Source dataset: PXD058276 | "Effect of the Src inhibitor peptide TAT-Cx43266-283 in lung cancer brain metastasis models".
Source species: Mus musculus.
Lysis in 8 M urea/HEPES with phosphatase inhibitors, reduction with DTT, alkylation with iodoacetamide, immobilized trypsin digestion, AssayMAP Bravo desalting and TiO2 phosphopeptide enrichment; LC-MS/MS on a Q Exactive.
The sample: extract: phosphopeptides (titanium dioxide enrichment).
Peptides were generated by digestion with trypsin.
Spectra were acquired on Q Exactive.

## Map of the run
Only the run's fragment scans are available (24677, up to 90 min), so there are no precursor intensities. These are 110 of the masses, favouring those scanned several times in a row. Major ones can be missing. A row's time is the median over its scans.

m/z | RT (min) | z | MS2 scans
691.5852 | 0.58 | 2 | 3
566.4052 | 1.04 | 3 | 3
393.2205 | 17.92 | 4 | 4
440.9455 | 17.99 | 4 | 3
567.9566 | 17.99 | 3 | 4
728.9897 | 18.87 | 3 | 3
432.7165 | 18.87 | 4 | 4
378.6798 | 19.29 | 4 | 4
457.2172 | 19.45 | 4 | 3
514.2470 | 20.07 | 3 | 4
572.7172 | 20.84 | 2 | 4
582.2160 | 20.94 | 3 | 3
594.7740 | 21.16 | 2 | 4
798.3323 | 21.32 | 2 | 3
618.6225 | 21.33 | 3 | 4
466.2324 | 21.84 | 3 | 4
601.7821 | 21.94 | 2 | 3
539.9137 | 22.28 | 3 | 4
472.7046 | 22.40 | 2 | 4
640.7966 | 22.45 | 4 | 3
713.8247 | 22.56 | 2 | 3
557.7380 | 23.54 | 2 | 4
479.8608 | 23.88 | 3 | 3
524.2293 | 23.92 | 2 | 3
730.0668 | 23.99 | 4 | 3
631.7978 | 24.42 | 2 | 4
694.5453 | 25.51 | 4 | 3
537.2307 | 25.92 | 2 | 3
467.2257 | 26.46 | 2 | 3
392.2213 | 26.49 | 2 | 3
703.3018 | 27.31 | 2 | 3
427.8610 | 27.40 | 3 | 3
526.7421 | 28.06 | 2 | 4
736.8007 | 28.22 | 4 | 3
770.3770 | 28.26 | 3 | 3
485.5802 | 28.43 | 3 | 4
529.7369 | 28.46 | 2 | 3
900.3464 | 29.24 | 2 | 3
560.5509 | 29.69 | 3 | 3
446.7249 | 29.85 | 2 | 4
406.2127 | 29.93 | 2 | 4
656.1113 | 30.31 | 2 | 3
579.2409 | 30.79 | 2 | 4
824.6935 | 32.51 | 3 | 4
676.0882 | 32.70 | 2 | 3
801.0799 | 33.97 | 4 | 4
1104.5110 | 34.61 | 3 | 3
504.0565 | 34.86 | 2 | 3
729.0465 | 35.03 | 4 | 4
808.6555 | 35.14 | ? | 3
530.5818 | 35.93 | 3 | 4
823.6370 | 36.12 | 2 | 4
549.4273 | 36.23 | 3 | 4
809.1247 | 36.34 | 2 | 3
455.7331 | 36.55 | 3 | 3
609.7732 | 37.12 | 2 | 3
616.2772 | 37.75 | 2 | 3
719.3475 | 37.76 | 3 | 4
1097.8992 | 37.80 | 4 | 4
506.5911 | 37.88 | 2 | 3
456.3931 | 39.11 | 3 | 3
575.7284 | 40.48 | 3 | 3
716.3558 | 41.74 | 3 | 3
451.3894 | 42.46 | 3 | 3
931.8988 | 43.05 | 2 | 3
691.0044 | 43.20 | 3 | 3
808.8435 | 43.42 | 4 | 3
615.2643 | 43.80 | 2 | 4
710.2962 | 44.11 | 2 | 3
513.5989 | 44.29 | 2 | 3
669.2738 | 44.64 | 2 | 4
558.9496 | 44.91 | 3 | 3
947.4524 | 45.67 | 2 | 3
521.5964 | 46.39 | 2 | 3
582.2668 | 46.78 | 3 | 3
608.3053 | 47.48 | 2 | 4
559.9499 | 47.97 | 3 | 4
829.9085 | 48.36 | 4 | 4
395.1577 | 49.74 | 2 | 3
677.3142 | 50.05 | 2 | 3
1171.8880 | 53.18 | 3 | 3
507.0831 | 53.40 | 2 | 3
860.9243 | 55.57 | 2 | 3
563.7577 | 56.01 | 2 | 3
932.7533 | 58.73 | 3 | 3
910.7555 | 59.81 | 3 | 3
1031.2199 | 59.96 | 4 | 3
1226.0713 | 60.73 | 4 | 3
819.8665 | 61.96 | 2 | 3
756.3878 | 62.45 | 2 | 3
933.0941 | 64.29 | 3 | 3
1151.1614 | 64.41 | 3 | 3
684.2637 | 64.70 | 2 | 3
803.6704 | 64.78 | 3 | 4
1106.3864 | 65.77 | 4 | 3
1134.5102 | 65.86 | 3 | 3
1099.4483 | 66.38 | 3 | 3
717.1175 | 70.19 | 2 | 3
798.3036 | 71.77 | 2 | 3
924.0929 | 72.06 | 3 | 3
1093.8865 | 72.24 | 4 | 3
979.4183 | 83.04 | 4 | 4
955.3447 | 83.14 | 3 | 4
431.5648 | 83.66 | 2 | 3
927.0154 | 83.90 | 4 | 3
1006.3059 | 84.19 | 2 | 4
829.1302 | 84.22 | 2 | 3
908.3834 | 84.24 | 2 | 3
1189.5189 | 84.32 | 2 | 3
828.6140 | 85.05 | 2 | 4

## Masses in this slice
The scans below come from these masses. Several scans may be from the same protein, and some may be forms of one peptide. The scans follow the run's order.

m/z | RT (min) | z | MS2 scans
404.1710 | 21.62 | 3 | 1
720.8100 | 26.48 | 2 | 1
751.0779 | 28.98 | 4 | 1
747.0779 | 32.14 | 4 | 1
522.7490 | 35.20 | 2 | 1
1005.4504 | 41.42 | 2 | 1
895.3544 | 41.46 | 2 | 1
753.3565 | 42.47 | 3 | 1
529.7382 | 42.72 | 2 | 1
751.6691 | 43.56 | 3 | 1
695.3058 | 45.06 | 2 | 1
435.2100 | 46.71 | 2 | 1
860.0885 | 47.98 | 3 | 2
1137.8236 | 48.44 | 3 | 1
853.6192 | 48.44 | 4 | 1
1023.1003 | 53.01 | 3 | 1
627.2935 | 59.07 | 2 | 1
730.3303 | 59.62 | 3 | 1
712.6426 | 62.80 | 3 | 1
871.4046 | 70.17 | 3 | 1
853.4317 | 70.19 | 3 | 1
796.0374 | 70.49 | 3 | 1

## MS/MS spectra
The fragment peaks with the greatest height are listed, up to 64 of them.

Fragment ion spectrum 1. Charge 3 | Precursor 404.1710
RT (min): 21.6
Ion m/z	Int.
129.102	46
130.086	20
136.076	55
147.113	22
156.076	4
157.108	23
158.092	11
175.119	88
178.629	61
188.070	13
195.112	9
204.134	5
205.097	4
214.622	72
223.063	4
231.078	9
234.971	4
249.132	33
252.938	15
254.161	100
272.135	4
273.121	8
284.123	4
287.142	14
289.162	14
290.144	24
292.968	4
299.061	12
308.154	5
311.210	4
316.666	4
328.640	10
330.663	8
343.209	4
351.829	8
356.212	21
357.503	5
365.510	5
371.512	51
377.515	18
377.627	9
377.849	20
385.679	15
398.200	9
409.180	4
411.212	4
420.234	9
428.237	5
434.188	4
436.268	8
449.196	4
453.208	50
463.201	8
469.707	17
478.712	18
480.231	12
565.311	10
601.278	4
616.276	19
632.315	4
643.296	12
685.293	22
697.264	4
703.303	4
Match: RRDS(ph)YYDR (prob. 99%)
From: Transformer-2 protein homolog alpha (Tra2a, Q6PFR5)
What each peak is: 136.076 = imm. Y | 157.108 = b2²⁺ | 158.092 = y1-NH3 | 175.119 = y1 | 214.622 = b3²⁺ | 249.132 = b4-H3PO4²⁺ | 272.135 = y2-H2O | 273.121 = y2-NH3 | 290.144 = y2 | 330.663 = b5-H3PO4²⁺ | 371.512 = p-H3PO4³⁺ | 411.212 = b3-NH3 | 428.237 = b3 | 453.208 = y3 | 469.707 = b7-H3PO4²⁺ | 478.712 = y7-H3PO4²⁺ | 616.276 = y4 | 685.293 = y5-H3PO4

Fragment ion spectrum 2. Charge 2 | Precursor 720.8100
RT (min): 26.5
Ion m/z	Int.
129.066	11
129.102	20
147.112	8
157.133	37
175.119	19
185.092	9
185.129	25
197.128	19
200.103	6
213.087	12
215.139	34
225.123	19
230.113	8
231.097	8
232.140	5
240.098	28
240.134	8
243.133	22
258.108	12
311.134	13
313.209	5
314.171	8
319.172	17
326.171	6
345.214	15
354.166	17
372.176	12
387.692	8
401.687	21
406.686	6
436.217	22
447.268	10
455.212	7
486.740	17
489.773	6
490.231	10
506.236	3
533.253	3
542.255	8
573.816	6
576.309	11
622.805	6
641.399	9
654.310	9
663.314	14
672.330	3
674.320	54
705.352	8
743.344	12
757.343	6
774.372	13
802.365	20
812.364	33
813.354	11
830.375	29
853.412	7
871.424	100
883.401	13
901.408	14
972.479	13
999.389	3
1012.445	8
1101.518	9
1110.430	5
Match: ALEQASS(ph)PSGNGSR (prob. 98%)
From: Three-prime repair exonuclease 1 (Trex1, Q91XB0)
What each peak is: 157.133 = a2 | 175.119 = y1 | 185.129 = b2 | 314.171 = b3 | 319.172 = y3 | 372.176 = y8-H3PO4²⁺ | 490.231 = y5 | 674.320 = y7 | 743.344 = y8-H3PO4 | 830.375 = y9-H3PO4 | 853.412 = b9-H3PO4 | 901.408 = y10-H3PO4 | 999.389 = y10 | 1110.430 = y11-NH3

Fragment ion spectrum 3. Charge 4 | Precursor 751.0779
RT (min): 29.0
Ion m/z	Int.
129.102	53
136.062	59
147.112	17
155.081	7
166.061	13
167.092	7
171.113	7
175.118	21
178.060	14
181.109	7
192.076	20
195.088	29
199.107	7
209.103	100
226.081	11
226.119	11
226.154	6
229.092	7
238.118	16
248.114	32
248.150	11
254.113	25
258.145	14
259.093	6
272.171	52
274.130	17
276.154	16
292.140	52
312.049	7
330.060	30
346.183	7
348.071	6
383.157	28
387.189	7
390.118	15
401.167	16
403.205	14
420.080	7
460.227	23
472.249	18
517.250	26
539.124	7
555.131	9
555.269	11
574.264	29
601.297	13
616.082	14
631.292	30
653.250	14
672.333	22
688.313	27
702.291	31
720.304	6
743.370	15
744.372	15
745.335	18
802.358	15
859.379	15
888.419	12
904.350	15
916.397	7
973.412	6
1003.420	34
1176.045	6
Match: AHT(ph)PTPGIYM(ox)GRPTHSGGGGGGGGGGGGGGGGGGR (prob. 85%)
From: a variant or close relative of Transformer-2 protein homolog alpha (Tra2a, Q6PFR5)
What each peak is: 175.118 = y1 | 181.109 = a2 | 209.103 = b2 | 229.092 = internal-GGGG | 292.140 = b3-H3PO4 | 346.183 = y4 | 390.118 = b3 | 403.205 = y5 | 460.227 = y6 | 517.250 = y7 | 574.264 = y8 | 631.292 = y9 | 688.313 = y10 | 745.335 = y11 | 802.358 = y12 | 859.379 = y13 | 916.397 = y14 | 973.412 = y15

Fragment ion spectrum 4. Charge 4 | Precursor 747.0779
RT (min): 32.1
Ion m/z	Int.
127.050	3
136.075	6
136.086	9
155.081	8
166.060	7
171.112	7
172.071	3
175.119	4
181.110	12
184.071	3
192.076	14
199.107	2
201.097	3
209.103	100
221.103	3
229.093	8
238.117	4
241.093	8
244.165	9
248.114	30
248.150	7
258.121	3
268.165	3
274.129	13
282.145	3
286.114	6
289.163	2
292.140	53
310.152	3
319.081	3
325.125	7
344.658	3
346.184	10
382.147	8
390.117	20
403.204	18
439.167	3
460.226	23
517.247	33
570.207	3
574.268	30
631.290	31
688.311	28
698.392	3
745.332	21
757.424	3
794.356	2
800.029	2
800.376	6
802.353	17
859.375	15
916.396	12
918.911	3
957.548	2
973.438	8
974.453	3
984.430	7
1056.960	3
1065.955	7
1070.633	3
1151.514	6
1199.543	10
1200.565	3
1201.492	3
Compared with scan 3, the neutral mass is about 16.00 Da lighter. Recurring here: scan 3's y7, y8, y9, y10, y11, y12, y13 and y14.
Match: AHT(ph)PTPGIYMGRPTHSGGGGGGGGGGGGGGGGGGR (prob. 85%); or AHTPT(ph)PGIYMGRPTHSGGGGGGGGGGGGGGGGGGR (prob. 10%)
From: a variant or close relative of Transformer-2 protein homolog alpha (Tra2a, Q6PFR5)
What each peak is, assuming the first: 136.075 = imm. Y | 155.081 = internal-PG | 171.112 = internal-GI | 172.071 = internal-GGG | 175.119 = y1 | 181.110 = a2 | 199.107 = internal-PT | 209.103 = b2 | 229.093 = internal-GGGG | 268.165 = internal-PGI | 289.163 = y3 | 292.140 = b3-H3PO4 | 319.081 = internal-HT(ph) | 344.658 = y10²⁺ | 346.184 = y4 | 390.117 = b3 | 403.204 = y5 | 460.226 = y6 | 517.247 = y7 | 570.207 = b5-H2O | 574.268 = y8 | 631.290 = y9 | 688.311 = y10 | 745.332 = y11 | 800.029 = y30³⁺ | 802.353 = y12 | 859.375 = y13 | 916.396 = y14 | 918.911 = y25²⁺ | 984.430 = y26²⁺ | 1056.960 = y27-H2O²⁺ | 1065.955 = y27²⁺ | 1199.543 = y30²⁺

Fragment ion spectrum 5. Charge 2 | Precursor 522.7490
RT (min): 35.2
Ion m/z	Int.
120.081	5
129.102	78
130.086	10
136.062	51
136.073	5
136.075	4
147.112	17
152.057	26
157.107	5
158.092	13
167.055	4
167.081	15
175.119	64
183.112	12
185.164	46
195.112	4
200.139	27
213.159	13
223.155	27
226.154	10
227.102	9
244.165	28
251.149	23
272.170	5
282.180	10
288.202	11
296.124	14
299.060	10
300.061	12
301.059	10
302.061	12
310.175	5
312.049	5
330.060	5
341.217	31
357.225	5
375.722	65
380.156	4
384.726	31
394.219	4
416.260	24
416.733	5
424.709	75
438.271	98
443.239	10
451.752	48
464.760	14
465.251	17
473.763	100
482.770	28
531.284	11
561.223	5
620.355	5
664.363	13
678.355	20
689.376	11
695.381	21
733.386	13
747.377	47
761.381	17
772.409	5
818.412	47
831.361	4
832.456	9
Match: KAS(ph)FDQLR (prob. 98%)
From: Ankyrin repeat domain-containing protein 11 (Ankrd11, E9Q4F7)
What each peak is: 120.081 = imm. F | 157.107 = y1-H2O | 158.092 = y1-NH3 | 175.119 = y1 | 183.112 = b2-NH3 | 200.139 = b2 | 288.202 = y2 | 416.260 = y3 | 531.284 = y4 | 678.355 = y5 | 747.377 = y6-H3PO4 | 818.412 = y7-H3PO4

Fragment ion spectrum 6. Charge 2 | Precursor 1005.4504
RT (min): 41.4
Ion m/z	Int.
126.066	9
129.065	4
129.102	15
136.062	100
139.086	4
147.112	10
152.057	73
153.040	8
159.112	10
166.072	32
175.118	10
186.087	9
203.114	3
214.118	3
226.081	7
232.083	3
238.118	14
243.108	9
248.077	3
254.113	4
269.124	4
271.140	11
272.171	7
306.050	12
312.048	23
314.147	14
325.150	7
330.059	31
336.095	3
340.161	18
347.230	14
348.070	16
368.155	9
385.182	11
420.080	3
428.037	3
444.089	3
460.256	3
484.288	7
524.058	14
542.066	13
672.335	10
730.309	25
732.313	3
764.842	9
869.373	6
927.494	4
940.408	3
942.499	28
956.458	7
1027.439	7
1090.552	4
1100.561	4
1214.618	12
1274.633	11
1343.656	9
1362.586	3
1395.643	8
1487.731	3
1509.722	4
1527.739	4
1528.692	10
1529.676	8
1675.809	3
Match: AGGQAPSS(ph)PSYENSLHSLK (prob. 98%)
From: Transcription factor 12 (Tcf12, Q61286)
What each peak is: 129.065 = b2 | 129.102 = y1-H2O | 147.112 = y1 | 186.087 = b3 | 314.147 = b4 | 347.230 = y3 | 368.155 = b5-NH3 | 385.182 = b5 | 484.288 = y4 | 672.335 = y12-H3PO4²⁺ | 764.842 = y13²⁺ | 927.494 = y8 | 956.458 = p-H3PO4²⁺ | 1090.552 = y9 | 1274.633 = y11 | 1343.656 = y12-H3PO4 | 1527.739 = y14-H3PO4 | 1528.692 = y13

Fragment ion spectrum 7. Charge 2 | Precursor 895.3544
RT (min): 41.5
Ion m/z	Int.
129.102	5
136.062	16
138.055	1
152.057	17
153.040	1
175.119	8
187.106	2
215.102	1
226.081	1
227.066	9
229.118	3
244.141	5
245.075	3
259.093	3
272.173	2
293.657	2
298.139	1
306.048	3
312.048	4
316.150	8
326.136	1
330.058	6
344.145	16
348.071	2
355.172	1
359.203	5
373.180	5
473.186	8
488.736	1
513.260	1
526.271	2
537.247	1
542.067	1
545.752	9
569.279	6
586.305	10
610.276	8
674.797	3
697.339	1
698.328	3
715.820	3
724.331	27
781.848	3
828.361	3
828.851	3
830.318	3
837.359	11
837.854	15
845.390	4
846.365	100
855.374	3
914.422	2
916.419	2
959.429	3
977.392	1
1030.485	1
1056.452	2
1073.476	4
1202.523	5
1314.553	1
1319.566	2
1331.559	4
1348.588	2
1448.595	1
Match: (ac)-SDVEENNFEGRES(ph)R (prob. 99%)
From: Transformer-2 protein homolog alpha (Tra2a, Q6PFR5)
What each peak is: 175.119 = y1 | 187.106 = internal-DV-CO | 215.102 = internal-DV | 227.066 = b2-H2O | 229.118 = internal-VE | 244.141 = y2-H3PO4 | 245.075 = b2 | 259.093 = internal-EE | 316.150 = a3 | 326.136 = b3-H2O | 344.145 = b3 | 373.180 = y3-H3PO4 | 473.186 = b4 | 488.736 = y8-H3PO4²⁺ | 545.752 = y9-H3PO4²⁺ | 586.305 = y5-H3PO4 | 610.276 = y10-H3PO4²⁺ | 674.797 = y11-H3PO4²⁺ | 724.331 = y12-H3PO4²⁺ | 781.848 = y13-H3PO4²⁺ | 830.318 = b7 | 846.365 = p-H3PO4²⁺ | 977.392 = b8 | 1319.566 = b11 | 1348.588 = y11-H3PO4 | 1448.595 = b12

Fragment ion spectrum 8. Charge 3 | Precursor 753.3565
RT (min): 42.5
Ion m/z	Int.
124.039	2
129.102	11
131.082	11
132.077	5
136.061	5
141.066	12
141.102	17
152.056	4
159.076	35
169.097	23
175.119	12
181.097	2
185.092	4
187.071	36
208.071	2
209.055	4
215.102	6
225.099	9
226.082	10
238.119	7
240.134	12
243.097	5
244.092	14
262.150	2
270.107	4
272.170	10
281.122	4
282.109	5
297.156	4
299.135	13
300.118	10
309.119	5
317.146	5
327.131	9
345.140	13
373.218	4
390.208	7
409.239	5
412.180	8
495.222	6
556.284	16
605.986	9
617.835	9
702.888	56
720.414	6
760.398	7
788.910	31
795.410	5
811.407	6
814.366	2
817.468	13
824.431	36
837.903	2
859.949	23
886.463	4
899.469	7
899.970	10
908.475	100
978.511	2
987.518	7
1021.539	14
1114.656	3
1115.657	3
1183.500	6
Match: GEGTPAAGDGLGRPLGPTPS(ph)QSR (prob. 75%); or GEGTPAAGDGLGRPLGPT(ph)PSQSR (prob. 20%)
From: Solute carrier family 12 member 2 (Slc12a2, P55012)
What each peak is, assuming the first: 141.102 = internal-PA-CO | 159.076 = a2 | 169.097 = internal-PA | 175.119 = y1 | 187.071 = b2 | 226.082 = b3-H2O | 240.134 = internal-PAA | 244.092 = b3 | 262.150 = y2 | 297.156 = internal-PAAG | 317.146 = a4 | 327.131 = b4-H2O | 345.140 = b4 | 390.208 = y3 | 412.180 = internal-PAAGD | 495.222 = b6-H2O | 556.284 = y5-H3PO4 | 617.835 = y12-H3PO4²⁺ | 702.888 = y14-H3PO4²⁺ | 760.398 = y15-H3PO4²⁺ | 788.910 = y16-H3PO4²⁺ | 811.407 = y8-H3PO4 | 824.431 = y17-H3PO4²⁺ | 837.903 = y16²⁺ | 859.949 = y18-H3PO4²⁺ | 908.475 = y19-H3PO4²⁺ | 987.518 = y21-H3PO4²⁺ | 1021.539 = y10-H3PO4

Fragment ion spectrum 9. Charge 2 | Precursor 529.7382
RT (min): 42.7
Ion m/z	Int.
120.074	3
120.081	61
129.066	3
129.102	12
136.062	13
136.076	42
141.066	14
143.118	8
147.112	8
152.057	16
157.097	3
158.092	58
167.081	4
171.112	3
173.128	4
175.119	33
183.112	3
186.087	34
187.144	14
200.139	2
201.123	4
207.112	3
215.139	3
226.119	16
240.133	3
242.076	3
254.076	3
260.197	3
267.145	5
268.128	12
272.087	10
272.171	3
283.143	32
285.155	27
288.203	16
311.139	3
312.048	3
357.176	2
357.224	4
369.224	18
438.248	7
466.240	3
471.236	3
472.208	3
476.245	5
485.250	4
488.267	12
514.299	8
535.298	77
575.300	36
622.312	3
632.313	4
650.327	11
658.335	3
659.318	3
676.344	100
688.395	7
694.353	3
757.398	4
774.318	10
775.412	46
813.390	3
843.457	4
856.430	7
Match: NAVTSMS(ph)IR (prob. 95%)
From: Hyccin (Hycc1, Q6P9N1)
What each peak is: 143.118 = internal-AV-CO | 158.092 = a2 | 171.112 = internal-AV | 173.128 = internal-VT-CO | 175.119 = y1 | 183.112 = internal-VT-H2O | 186.087 = b2 | 201.123 = internal-VT | 267.145 = b3-H2O | 268.128 = b3-NH3 | 285.155 = b3 | 288.203 = y2 | 357.224 = y3-H3PO4 | 488.267 = y4-H3PO4 | 575.300 = y5-H3PO4 | 676.344 = y6-H3PO4 | 774.318 = y6 | 775.412 = y7-H3PO4

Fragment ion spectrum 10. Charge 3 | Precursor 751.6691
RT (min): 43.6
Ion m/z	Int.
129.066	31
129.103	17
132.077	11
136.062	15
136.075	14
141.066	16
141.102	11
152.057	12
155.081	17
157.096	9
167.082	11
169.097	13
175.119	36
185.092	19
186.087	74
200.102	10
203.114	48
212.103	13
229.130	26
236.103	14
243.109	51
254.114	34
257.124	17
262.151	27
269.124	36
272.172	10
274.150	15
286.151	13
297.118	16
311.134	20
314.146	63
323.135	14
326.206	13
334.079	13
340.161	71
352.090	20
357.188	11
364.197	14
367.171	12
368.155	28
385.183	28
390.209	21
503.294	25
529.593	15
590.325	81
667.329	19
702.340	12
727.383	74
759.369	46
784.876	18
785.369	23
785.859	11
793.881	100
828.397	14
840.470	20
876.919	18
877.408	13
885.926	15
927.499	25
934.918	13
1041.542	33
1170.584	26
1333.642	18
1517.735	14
Match: AGGQAPSS(ph)PSYENSLHSLQSR (prob. 98%)
From: a variant or close relative of Transcription factor 12 (Tcf12, Q61286)
What each peak is: 129.066 = b2 | 136.075 = imm. Y | 141.102 = internal-AP-CO | 157.096 = internal-PS-CO | 167.082 = internal-PS-H2O | 169.097 = internal-AP | 175.119 = y1 | 185.092 = internal-PS | 186.087 = b3 | 200.102 = internal-QA | 243.109 = internal-GGQ | 257.124 = internal-GQA | 262.151 = y2 | 286.151 = a4 | 297.118 = b4-NH3 | 314.146 = b4 | 334.079 = internal-PSS(ph)-H2O | 352.090 = internal-PSS(ph) | 357.188 = a5 | 364.197 = y6²⁺ | 367.171 = b5-H2O | 368.155 = b5-NH3 | 385.183 = b5 | 390.209 = y3 | 503.294 = y4 | 590.325 = y5 | 667.329 = y11²⁺ | 727.383 = y6 | 759.369 = y13²⁺ | 793.881 = y14-H3PO4²⁺ | 840.470 = y7 | 885.926 = y16-H3PO4²⁺ | 927.499 = y8 | 934.918 = y16²⁺ | 1041.542 = y9 | 1170.584 = y10 | 1333.642 = y11 | 1517.735 = y13

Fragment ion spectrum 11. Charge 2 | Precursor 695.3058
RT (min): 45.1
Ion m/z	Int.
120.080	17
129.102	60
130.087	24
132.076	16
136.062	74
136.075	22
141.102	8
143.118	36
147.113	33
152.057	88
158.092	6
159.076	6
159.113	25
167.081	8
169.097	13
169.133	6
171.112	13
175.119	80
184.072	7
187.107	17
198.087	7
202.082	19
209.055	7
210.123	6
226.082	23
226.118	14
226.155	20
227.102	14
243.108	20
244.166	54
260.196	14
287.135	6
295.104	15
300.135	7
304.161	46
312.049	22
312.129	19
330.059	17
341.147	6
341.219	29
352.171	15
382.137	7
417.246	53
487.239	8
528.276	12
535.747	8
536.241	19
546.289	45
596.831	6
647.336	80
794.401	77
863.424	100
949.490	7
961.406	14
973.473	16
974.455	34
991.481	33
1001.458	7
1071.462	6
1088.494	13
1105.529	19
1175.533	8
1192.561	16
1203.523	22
Match: VSNQS(ph)FTEIER (prob. 99%)
From: ADP-ribosylation factor GTPase-activating protein 2 (Arfgap2, Q99K28)
What each peak is: 120.080 = imm. F | 158.092 = y1-NH3 | 159.113 = a2 | 169.097 = b2-H2O | 175.119 = y1 | 184.072 = internal-SN-H2O | 187.107 = b2 | 202.082 = internal-SN | 243.108 = internal-NQ | 287.135 = y2-NH3 | 304.161 = y2 | 417.246 = y3 | 528.276 = y4-H2O | 546.289 = y4 | 647.336 = y5 | 794.401 = y6 | 863.424 = y7-H3PO4 | 961.406 = y7 | 991.481 = y8-H3PO4 | 1105.529 = y9-H3PO4 | 1192.561 = y10-H3PO4

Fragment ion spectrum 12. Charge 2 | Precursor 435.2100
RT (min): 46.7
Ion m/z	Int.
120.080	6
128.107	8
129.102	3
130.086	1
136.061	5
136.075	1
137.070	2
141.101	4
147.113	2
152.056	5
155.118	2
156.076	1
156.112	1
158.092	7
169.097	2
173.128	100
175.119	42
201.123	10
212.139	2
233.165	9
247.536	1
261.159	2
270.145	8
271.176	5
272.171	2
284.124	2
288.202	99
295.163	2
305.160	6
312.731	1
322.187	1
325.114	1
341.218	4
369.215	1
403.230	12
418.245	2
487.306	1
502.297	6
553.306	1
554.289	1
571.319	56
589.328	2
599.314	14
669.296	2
Match: SIS(ph)VDIR (prob. 99%)
From: Ankyrin repeat domain-containing protein 11 (Ankrd11, E9Q4F7)
What each peak is: 158.092 = y1-NH3 | 173.128 = a2 | 175.119 = y1 | 201.123 = b2 | 270.145 = b3-H3PO4 | 271.176 = y2-NH3 | 288.202 = y2 | 369.215 = b4-H3PO4 | 403.230 = y3 | 502.297 = y4 | 571.319 = y5-H3PO4 | 669.296 = y5

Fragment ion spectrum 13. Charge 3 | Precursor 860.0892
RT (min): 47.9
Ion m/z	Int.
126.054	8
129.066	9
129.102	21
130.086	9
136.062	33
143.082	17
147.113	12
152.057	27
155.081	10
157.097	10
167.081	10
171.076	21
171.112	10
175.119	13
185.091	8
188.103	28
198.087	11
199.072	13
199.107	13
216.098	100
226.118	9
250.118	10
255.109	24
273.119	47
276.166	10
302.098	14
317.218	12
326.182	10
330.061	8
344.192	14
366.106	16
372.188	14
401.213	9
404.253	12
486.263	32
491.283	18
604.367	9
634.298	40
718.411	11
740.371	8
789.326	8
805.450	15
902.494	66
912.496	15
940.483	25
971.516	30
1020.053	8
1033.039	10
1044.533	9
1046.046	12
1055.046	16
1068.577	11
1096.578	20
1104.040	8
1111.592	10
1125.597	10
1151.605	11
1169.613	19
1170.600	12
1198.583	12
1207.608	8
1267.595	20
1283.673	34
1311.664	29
Match: NTGVSSASRPSPGIPTS(ph)PSNLSSGLK (prob. 98%)
From: Regulation of nuclear pre-mRNA domain-containing protein 2 (Rprd2, Q6NXI6)
What each peak is: 129.102 = y1-H2O | 130.086 = y1-NH3 | 147.113 = y1 | 155.081 = internal-PG | 157.097 = internal-GV | 167.081 = internal-PS-H2O | 171.112 = internal-GI | 185.091 = internal-PS | 188.103 = a2 | 198.087 = b2-H2O | 199.072 = b2-NH3 | 199.107 = internal-PT | 216.098 = b2 | 255.109 = b3-H2O | 273.119 = b3 | 317.218 = y3 | 344.192 = a4 | 366.106 = internal-PTS(ph) | 372.188 = b4 | 404.253 = y4 | 486.263 = y10-H3PO4²⁺ | 491.283 = y5 | 604.367 = y6 | 634.298 = y12²⁺ | 718.411 = y7 | 805.450 = y8 | 902.494 = y9 | 971.516 = y10-H3PO4 | 1055.046 = y22-H3PO4²⁺ | 1104.040 = y22²⁺ | 1169.613 = y12-H3PO4 | 1198.583 = b13 | 1267.595 = y12 | 1283.673 = a14 | 1311.664 = b14

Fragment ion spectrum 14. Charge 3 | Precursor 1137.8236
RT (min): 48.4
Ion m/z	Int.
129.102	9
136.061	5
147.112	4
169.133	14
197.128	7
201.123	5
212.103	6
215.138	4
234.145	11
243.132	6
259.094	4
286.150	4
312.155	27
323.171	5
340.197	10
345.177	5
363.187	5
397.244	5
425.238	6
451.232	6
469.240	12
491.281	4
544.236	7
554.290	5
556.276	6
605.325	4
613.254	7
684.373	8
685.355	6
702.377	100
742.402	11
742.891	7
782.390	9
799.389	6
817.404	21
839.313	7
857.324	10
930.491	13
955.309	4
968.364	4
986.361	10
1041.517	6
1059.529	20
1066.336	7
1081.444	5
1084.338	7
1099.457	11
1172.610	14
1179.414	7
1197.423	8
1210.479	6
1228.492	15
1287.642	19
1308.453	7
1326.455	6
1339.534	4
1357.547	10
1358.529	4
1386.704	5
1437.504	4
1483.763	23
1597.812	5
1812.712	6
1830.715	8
Match: EREES(ph)EDELEETNGSNPVDIEIDPNKESK (prob. 99%)
From: REST corepressor 1 (Rcor1, Q8CFE3)
What each peak is: 129.102 = y1-H2O | 147.112 = y1 | 169.133 = internal-PV-CO | 197.128 = internal-PV | 212.103 = internal-NP | 215.138 = internal-EL-CO | 234.145 = y2 | 243.132 = internal-EL | 259.094 = internal-EE | 286.150 = b2 | 312.155 = internal-PVD | 340.197 = internal-PNK | 345.177 = y3-H2O | 363.187 = y3 | 425.238 = internal-PVDI | 469.240 = internal-PNKE | 491.281 = y4 | 544.236 = b4 | 605.325 = y5 | 613.254 = b5-H3PO4 | 684.373 = y6-H2O | 685.355 = y6-NH3 | 702.377 = y6 | 799.389 = y7-H2O | 817.404 = y7 | 857.324 = b7-H3PO4 | 930.491 = y8 | 955.309 = b7 | 986.361 = b8-H3PO4 | 1041.517 = y9-H2O | 1059.529 = y9 | 1066.336 = b8-H2O | 1084.338 = b8 | 1099.457 = b9-H3PO4 | 1172.610 = y10 | 1179.414 = b9-H2O | 1197.423 = b9 | 1228.492 = b10-H3PO4 | 1287.642 = y11 | 1308.453 = b10-H2O | 1326.455 = b10 | 1357.547 = b11-H3PO4 | 1386.704 = y12 | 1437.504 = b11-H2O | 1483.763 = y13 | 1597.812 = y14 | 1830.715 = b16-H3PO4

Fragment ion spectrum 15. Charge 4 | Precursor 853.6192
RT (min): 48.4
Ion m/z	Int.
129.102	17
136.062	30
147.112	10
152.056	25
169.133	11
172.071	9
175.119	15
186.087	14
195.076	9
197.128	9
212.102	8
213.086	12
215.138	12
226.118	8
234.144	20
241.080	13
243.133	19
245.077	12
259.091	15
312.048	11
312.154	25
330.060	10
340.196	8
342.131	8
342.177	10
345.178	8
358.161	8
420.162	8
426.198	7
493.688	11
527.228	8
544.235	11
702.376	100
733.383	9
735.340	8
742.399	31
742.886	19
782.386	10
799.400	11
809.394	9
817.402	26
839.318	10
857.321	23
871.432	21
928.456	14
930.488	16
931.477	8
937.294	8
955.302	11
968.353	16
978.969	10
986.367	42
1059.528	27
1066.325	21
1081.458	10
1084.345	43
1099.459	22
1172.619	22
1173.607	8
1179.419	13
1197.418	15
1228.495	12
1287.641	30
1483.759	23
The same neutral mass as scan 14, at another charge and at about the same time. Shared peaks include that scan's y2, y6, y7, y8, y9, y10, y11 and y13.
Match: EREES(ph)EDELEETNGSNPVDIEIDPNKESK (prob. 99%)
From: REST corepressor 1 (Rcor1, Q8CFE3)
What each peak is: 129.102 = y1-H2O | 147.112 = y1 | 169.133 = internal-PV-CO | 172.071 = internal-NG | 197.128 = internal-PV | 212.102 = internal-NP | 213.086 = internal-DP | 215.138 = internal-EL-CO | 234.144 = y2 | 241.080 = internal-EE-H2O | 243.133 = internal-EL | 245.077 = internal-ED | 259.091 = internal-EE | 312.154 = internal-PVD | 340.196 = internal-PNK | 345.178 = y3-H2O | 358.161 = internal-DEL | 426.198 = internal-NPVD | 493.688 = b8-H3PO4²⁺ | 544.235 = b4 | 702.376 = y6 | 733.383 = y13-H2O²⁺ | 799.400 = y14²⁺ | 817.402 = y7 | 857.321 = b7-H3PO4 | 871.432 = y16²⁺ | 928.456 = y17²⁺ | 930.488 = y8 | 937.294 = b7-H2O | 955.302 = b7 | 978.969 = y18²⁺ | 986.367 = b8-H3PO4 | 1059.528 = y9 | 1066.325 = b8-H2O | 1084.345 = b8 | 1099.459 = b9-H3PO4 | 1172.619 = y10 | 1179.419 = b9-H2O | 1197.418 = b9 | 1228.495 = b10-H3PO4 | 1287.641 = y11 | 1483.759 = y13

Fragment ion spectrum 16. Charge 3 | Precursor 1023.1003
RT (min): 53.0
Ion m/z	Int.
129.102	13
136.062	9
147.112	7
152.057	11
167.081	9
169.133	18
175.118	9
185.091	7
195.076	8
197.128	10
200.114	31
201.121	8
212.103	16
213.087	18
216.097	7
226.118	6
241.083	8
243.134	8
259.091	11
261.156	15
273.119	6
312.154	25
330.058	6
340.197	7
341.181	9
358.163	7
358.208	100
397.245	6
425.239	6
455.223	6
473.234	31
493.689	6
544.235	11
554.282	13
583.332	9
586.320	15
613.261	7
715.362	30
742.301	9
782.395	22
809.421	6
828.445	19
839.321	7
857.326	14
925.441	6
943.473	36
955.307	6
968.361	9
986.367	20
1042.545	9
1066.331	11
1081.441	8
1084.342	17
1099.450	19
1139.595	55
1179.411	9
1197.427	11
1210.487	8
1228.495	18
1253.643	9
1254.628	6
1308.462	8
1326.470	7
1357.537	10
Compared with scan 15, this peptide measures about 344.17 Da lighter. Recurring here: that scan's b4, b7, b8, b9 and y1. Moved by the same mass: that scan's y6 to 358.208 (y3 here), y7 to 473.234 (y4 here), y8 to 586.320 (y5 here), y9 to 715.362 (y6 here), y10 to 828.445 (y7 here).
Match: EREES(ph)EDELEETNGSNPVDIEIDPNK (prob. 99%)
From: REST corepressor 1 (Rcor1, Q8CFE3)
What each peak is: 129.102 = y1-H2O | 147.112 = y1 | 169.133 = internal-PV-CO | 185.091 = internal-DP-CO | 197.128 = internal-PV | 212.103 = internal-NP | 213.087 = internal-DP | 216.097 = internal-TN | 241.083 = internal-EE-H2O | 243.134 = internal-EL | 259.091 = internal-EE | 261.156 = y2 | 273.119 = internal-TNG | 312.154 = internal-PVD | 340.197 = y3-H2O | 341.181 = y3-NH3 | 358.163 = internal-DEL | 358.208 = y3 | 425.239 = internal-PVDI | 455.223 = y4-H2O | 473.234 = y4 | 493.689 = b8-H3PO4²⁺ | 544.235 = b4 | 554.282 = internal-PVDIE | 586.320 = y5 | 613.261 = b5-H3PO4 | 715.362 = y6 | 742.301 = b6-H3PO4 | 828.445 = y7 | 857.326 = b7-H3PO4 | 943.473 = y8 | 955.307 = b7 | 986.367 = b8-H3PO4 | 1042.545 = y9 | 1066.331 = b8-H2O | 1084.342 = b8 | 1099.450 = b9-H3PO4 | 1139.595 = y10 | 1179.411 = b9-H2O | 1197.427 = b9 | 1228.495 = b10-H3PO4 | 1253.643 = y11 | 1308.462 = b10-H2O | 1326.470 = b10 | 1357.537 = b11-H3PO4

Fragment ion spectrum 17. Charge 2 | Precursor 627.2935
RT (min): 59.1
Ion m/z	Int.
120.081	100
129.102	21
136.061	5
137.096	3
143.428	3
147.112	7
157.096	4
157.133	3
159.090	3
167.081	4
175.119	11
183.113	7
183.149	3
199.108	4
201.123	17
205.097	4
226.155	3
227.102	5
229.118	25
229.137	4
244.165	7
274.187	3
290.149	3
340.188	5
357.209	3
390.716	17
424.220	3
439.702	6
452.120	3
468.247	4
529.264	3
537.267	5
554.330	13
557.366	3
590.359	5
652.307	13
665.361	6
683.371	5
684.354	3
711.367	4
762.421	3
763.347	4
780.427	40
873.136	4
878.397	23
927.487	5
Match: LDFPELQS(ph)PK (prob. 99%)
From: Selenocysteine insertion sequence-binding protein 2 (Secisbp2, Q3U1C4)
What each peak is: 120.081 = imm. F | 129.102 = y1-H2O | 147.112 = y1 | 199.108 = internal-PE-CO | 201.123 = a2 | 226.155 = y2-H2O | 227.102 = internal-PE | 229.118 = b2 | 244.165 = y2 | 340.188 = internal-PEL | 390.716 = y7-H3PO4²⁺ | 439.702 = y7²⁺ | 468.247 = internal-PELQ | 554.330 = y5-H3PO4 | 652.307 = y5 | 683.371 = y6-H3PO4 | 763.347 = y6-H2O | 780.427 = y7-H3PO4 | 878.397 = y7 | 927.487 = y8-H3PO4

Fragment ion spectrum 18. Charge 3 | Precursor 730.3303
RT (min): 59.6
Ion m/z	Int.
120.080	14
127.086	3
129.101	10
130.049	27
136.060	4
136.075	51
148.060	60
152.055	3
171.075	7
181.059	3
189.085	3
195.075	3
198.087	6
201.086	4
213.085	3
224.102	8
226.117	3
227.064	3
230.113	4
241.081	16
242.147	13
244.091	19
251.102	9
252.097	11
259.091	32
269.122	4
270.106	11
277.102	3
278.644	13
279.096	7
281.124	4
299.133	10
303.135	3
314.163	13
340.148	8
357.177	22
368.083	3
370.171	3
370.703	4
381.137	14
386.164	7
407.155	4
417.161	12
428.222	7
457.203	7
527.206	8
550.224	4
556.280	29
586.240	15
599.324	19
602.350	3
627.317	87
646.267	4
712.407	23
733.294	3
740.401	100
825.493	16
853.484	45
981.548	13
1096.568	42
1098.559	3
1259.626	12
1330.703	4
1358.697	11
Match: RAEAQALLQDYVSTQS(ph)AEE (prob. 65%); or RAEAQALLQDYVS(ph)TQSAEE (prob. 20%); or RAEAQALLQDYVST(ph)QSAEE (prob. 10%)
From: Alanyl-tRNA editing protein Aarsd1 (Aarsd1, Q3THG9)
What each peak is, assuming the first: 130.049 = y1-H2O | 136.075 = imm. Y | 148.060 = y1 | 171.075 = internal-ST-H2O | 189.085 = internal-ST | 201.086 = internal-AE | 230.113 = internal-TQ | 242.147 = internal-LQ | 244.091 = internal-QD | 251.102 = internal-DY-CO | 259.091 = y2-H2O | 277.102 = y2 | 278.644 = b5²⁺ | 279.096 = internal-DY | 314.163 = b6²⁺ | 357.177 = internal-LQD | 368.083 = internal-S(ph)AE | 370.703 = b7²⁺ | 407.155 = internal-QDY | 417.161 = y4-H3PO4 | 428.222 = b4 | 556.280 = b5 | 599.324 = a6 | 627.317 = b6 | 646.267 = y6-H3PO4 | 712.407 = a7 | 733.294 = y7-H3PO4 | 740.401 = b7 | 825.493 = a8 | 853.484 = b8 | 981.548 = b9 | 1096.568 = b10 | 1259.626 = b11 | 1330.703 = a12 | 1358.697 = b12

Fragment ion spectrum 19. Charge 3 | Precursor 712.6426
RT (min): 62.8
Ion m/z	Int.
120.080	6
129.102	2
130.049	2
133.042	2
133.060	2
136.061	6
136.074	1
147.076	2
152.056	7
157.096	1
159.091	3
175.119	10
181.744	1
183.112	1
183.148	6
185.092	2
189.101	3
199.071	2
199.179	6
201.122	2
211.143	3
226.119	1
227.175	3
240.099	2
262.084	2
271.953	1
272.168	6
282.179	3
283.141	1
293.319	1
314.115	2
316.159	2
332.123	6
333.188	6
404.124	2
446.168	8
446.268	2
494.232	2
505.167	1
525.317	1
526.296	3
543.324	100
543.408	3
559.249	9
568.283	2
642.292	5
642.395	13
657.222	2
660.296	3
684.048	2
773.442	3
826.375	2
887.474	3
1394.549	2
Match: S(ph)FDNLTTTC(cam)ENMVPLASR (prob. 98%)
From: Phosphatidylinositol-3,5-bisphosphate 3-phosphatase MTMR3 (Mtmr3, Q8K296)
What each peak is: 120.080 = imm. F | 133.042 = imm. C(cam) | 175.119 = y1 | 183.148 = internal-PL-CO | 211.143 = internal-PL | 262.084 = internal-TC(cam) | 272.168 = y5²⁺ | 282.179 = internal-PLA | 316.159 = y3-NH3 | 332.123 = b3-H3PO4 | 333.188 = y3 | 404.124 = internal-C(cam)EN | 446.168 = b4-H3PO4 | 446.268 = y4 | 505.167 = internal-TC(cam)EN | 525.317 = y5-H2O | 526.296 = y5-NH3 | 543.324 = y5 | 559.249 = b5-H3PO4 | 642.395 = y6 | 657.222 = b5 | 660.296 = b6-H3PO4 | 773.442 = y7 | 887.474 = y8

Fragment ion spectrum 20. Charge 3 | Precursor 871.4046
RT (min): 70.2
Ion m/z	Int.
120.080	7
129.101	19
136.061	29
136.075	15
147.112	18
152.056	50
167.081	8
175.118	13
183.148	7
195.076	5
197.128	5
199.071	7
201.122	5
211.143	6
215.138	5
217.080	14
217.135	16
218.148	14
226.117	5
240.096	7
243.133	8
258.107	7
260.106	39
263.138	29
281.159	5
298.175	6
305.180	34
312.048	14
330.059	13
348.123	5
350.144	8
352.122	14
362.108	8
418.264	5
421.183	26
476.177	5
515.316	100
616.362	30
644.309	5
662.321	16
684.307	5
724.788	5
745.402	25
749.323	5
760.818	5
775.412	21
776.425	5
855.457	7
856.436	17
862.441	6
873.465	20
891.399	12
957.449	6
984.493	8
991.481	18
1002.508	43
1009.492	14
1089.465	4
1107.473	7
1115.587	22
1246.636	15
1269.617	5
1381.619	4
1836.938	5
Match: SSISHS(ph)VLSEMQMIEQETPLSAK (prob. 45%); or SSIS(ph)HSVLSEMQMIEQETPLSAK (prob. 25%); or SS(ph)ISHSVLSEMQMIEQETPLSAK (prob. 15%); or S(ph)SISHSVLSEMQMIEQETPLSAK (prob. 10%)
From: ADP-ribosylation factor GTPase-activating protein 2 (Arfgap2, Q99K28)
What each peak is, assuming the first: 129.101 = y1-H2O | 147.112 = y1 | 183.148 = internal-PL-CO | 199.071 = internal-SE-H2O | 201.122 = y2-NH3 | 211.143 = internal-PL | 215.138 = internal-IE-CO | 217.080 = internal-SE | 218.148 = y2 | 240.096 = internal-EQ-H2O | 243.133 = internal-IE | 258.107 = internal-EQ | 260.106 = internal-MQ | 298.175 = internal-PLS | 305.180 = y3 | 348.123 = internal-SEM | 418.264 = y4 | 476.177 = internal-SEMQ | 515.316 = y5 | 616.362 = y6 | 745.402 = y7 | 855.457 = y8-H2O | 856.436 = y8-NH3 | 873.465 = y8 | 891.399 = b8 | 984.493 = y9-H2O | 1002.508 = y9 | 1009.492 = b10-H3PO4 | 1089.465 = b10-H2O | 1107.473 = b10 | 1115.587 = y10 | 1246.636 = y11

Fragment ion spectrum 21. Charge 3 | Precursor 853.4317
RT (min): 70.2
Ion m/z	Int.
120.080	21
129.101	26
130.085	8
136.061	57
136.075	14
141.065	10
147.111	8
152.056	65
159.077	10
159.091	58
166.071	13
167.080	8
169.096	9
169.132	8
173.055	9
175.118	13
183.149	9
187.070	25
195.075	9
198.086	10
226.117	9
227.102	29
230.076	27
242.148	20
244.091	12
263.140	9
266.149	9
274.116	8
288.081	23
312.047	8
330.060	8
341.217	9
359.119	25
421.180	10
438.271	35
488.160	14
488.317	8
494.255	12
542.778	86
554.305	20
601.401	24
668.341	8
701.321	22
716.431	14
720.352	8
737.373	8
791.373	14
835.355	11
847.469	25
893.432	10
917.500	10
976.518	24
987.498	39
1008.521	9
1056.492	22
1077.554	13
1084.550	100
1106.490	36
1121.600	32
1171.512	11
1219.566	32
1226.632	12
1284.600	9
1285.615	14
Match: GPPPGS(ph)PEPPILLAAPPVASAC(cam)LGGR (prob. 90%)
From: Microtubule cross-linking factor 1 (Mtcl1, Q3UHU5)
What each peak is: 175.118 = y1 | 266.149 = internal-APP | 494.255 = y10²⁺ | 542.778 = y11²⁺ | 701.321 = b8-H3PO4 | 720.352 = y7 | 791.373 = y8 | 987.498 = y10 | 1008.521 = b11-H3PO4 | 1084.550 = y11 | 1106.490 = b11 | 1121.600 = b12-H3PO4 | 1219.566 = b12 | 1226.632 = y13

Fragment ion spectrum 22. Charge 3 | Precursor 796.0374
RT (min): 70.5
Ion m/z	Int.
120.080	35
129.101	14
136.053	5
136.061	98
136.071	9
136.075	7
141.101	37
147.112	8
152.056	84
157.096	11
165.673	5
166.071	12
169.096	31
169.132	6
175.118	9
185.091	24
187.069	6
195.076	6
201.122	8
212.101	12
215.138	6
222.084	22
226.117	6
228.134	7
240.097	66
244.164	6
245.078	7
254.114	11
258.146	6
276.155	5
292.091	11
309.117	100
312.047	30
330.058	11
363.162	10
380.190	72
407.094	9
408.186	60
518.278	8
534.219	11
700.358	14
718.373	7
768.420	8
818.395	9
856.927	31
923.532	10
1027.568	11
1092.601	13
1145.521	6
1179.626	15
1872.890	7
Match: (pyro)-QQS(ph)VPAPSSFDSPVQHLLEEK (prob. 99%)
From: Ankyrin repeat domain-containing protein 11 (Ankrd11, E9Q4F7)
What each peak is: 120.080 = imm. F | 129.101 = y1-H2O | 147.112 = y1 | 212.101 = a2 | 222.084 = b2-H2O | 240.097 = b2 | 258.146 = y2-H2O | 276.155 = y2 | 309.117 = b3-H3PO4 | 407.094 = b3 | 408.186 = b4-H3PO4 | 518.278 = y4 | 534.219 = internal-PSSFD | 768.420 = y6 | 856.927 = y15²⁺ | 1092.601 = y9 | 1179.626 = y10

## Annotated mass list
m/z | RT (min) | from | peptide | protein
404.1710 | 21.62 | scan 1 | RRDS(ph)YYDR | Tra2a
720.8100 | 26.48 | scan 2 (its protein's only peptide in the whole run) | ALEQASS(ph)PSGNGSR | Trex1 (rests on one peptide)
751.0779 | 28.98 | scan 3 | AHT(ph)PTPGIYM(ox)GRPTHSGGGGGGGGGGGGGGGGGGR | a variant or close relative of Tra2a
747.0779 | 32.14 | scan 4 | AHT(ph)PTPGIYMGRPTHSGGGGGGGGGGGGGGGGGGR (site uncertain) | a variant or close relative of Tra2a
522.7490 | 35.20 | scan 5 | KAS(ph)FDQLR | Ankrd11
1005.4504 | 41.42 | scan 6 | AGGQAPSS(ph)PSYENSLHSLK | Tcf12
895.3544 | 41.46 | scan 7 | (ac)-SDVEENNFEGRES(ph)R | Tra2a
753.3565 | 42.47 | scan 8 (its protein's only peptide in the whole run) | GEGTPAAGDGLGRPLGPTPS(ph)QSR (site uncertain) | Slc12a2 (rests on one peptide)
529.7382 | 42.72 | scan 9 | NAVTSMS(ph)IR | Hycc1
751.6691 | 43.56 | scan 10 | AGGQAPSS(ph)PSYENSLHSLQSR | a variant or close relative of Tcf12
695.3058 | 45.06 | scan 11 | VSNQS(ph)FTEIER | Arfgap2
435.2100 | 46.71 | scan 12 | SIS(ph)VDIR | Ankrd11
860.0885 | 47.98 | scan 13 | NTGVSSASRPSPGIPTS(ph)PSNLSSGLK | Rprd2
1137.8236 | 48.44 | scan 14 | EREES(ph)EDELEETNGSNPVDIEIDPNKESK | Rcor1
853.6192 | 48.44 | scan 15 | EREES(ph)EDELEETNGSNPVDIEIDPNKESK | Rcor1
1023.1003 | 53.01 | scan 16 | EREES(ph)EDELEETNGSNPVDIEIDPNK | Rcor1
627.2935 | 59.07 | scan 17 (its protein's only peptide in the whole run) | LDFPELQS(ph)PK | Secisbp2 (rests on one peptide)
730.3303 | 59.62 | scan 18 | RAEAQALLQDYVSTQS(ph)AEE (site uncertain) | Aarsd1
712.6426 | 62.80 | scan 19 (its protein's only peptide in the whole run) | S(ph)FDNLTTTC(cam)ENMVPLASR | Mtmr3 (rests on one peptide)
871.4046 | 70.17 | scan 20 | SSISHS(ph)VLSEMQMIEQETPLSAK (site uncertain) | Arfgap2
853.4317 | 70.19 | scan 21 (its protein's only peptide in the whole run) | GPPPGS(ph)PEPPILLAAPPVASAC(cam)LGGR | Mtcl1 (rests on one peptide)
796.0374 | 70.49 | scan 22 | (pyro)-QQS(ph)VPAPSSFDSPVQHLLEEK | Ankrd11

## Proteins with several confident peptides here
- Scans 1, 3, 4 and 7: 3 peptides of Transformer-2 protein homolog alpha (Tra2a, Q6PFR5) or of its close relatives.
- Scans 5, 12 and 22: 3 peptides of Ankyrin repeat domain-containing protein 11 (Ankrd11, E9Q4F7). These scans cover residues 1068-1075, 1775-1781 and 1797-1817 of its 2643 residues.
- Scans 6 and 10: 2 peptides of Transcription factor 12 (Tcf12, Q61286) or of its close relatives.
- Scans 11 and 20: 2 peptides of ADP-ribosylation factor GTPase-activating protein 2 (Arfgap2, Q99K28). These scans cover residues 235-245 and 313-335 of its 520 residues.
- Scans 14, 15 and 16: 2 peptides of REST corepressor 1 (Rcor1, Q8CFE3). These scans cover residues 250-278 of its 480 residues.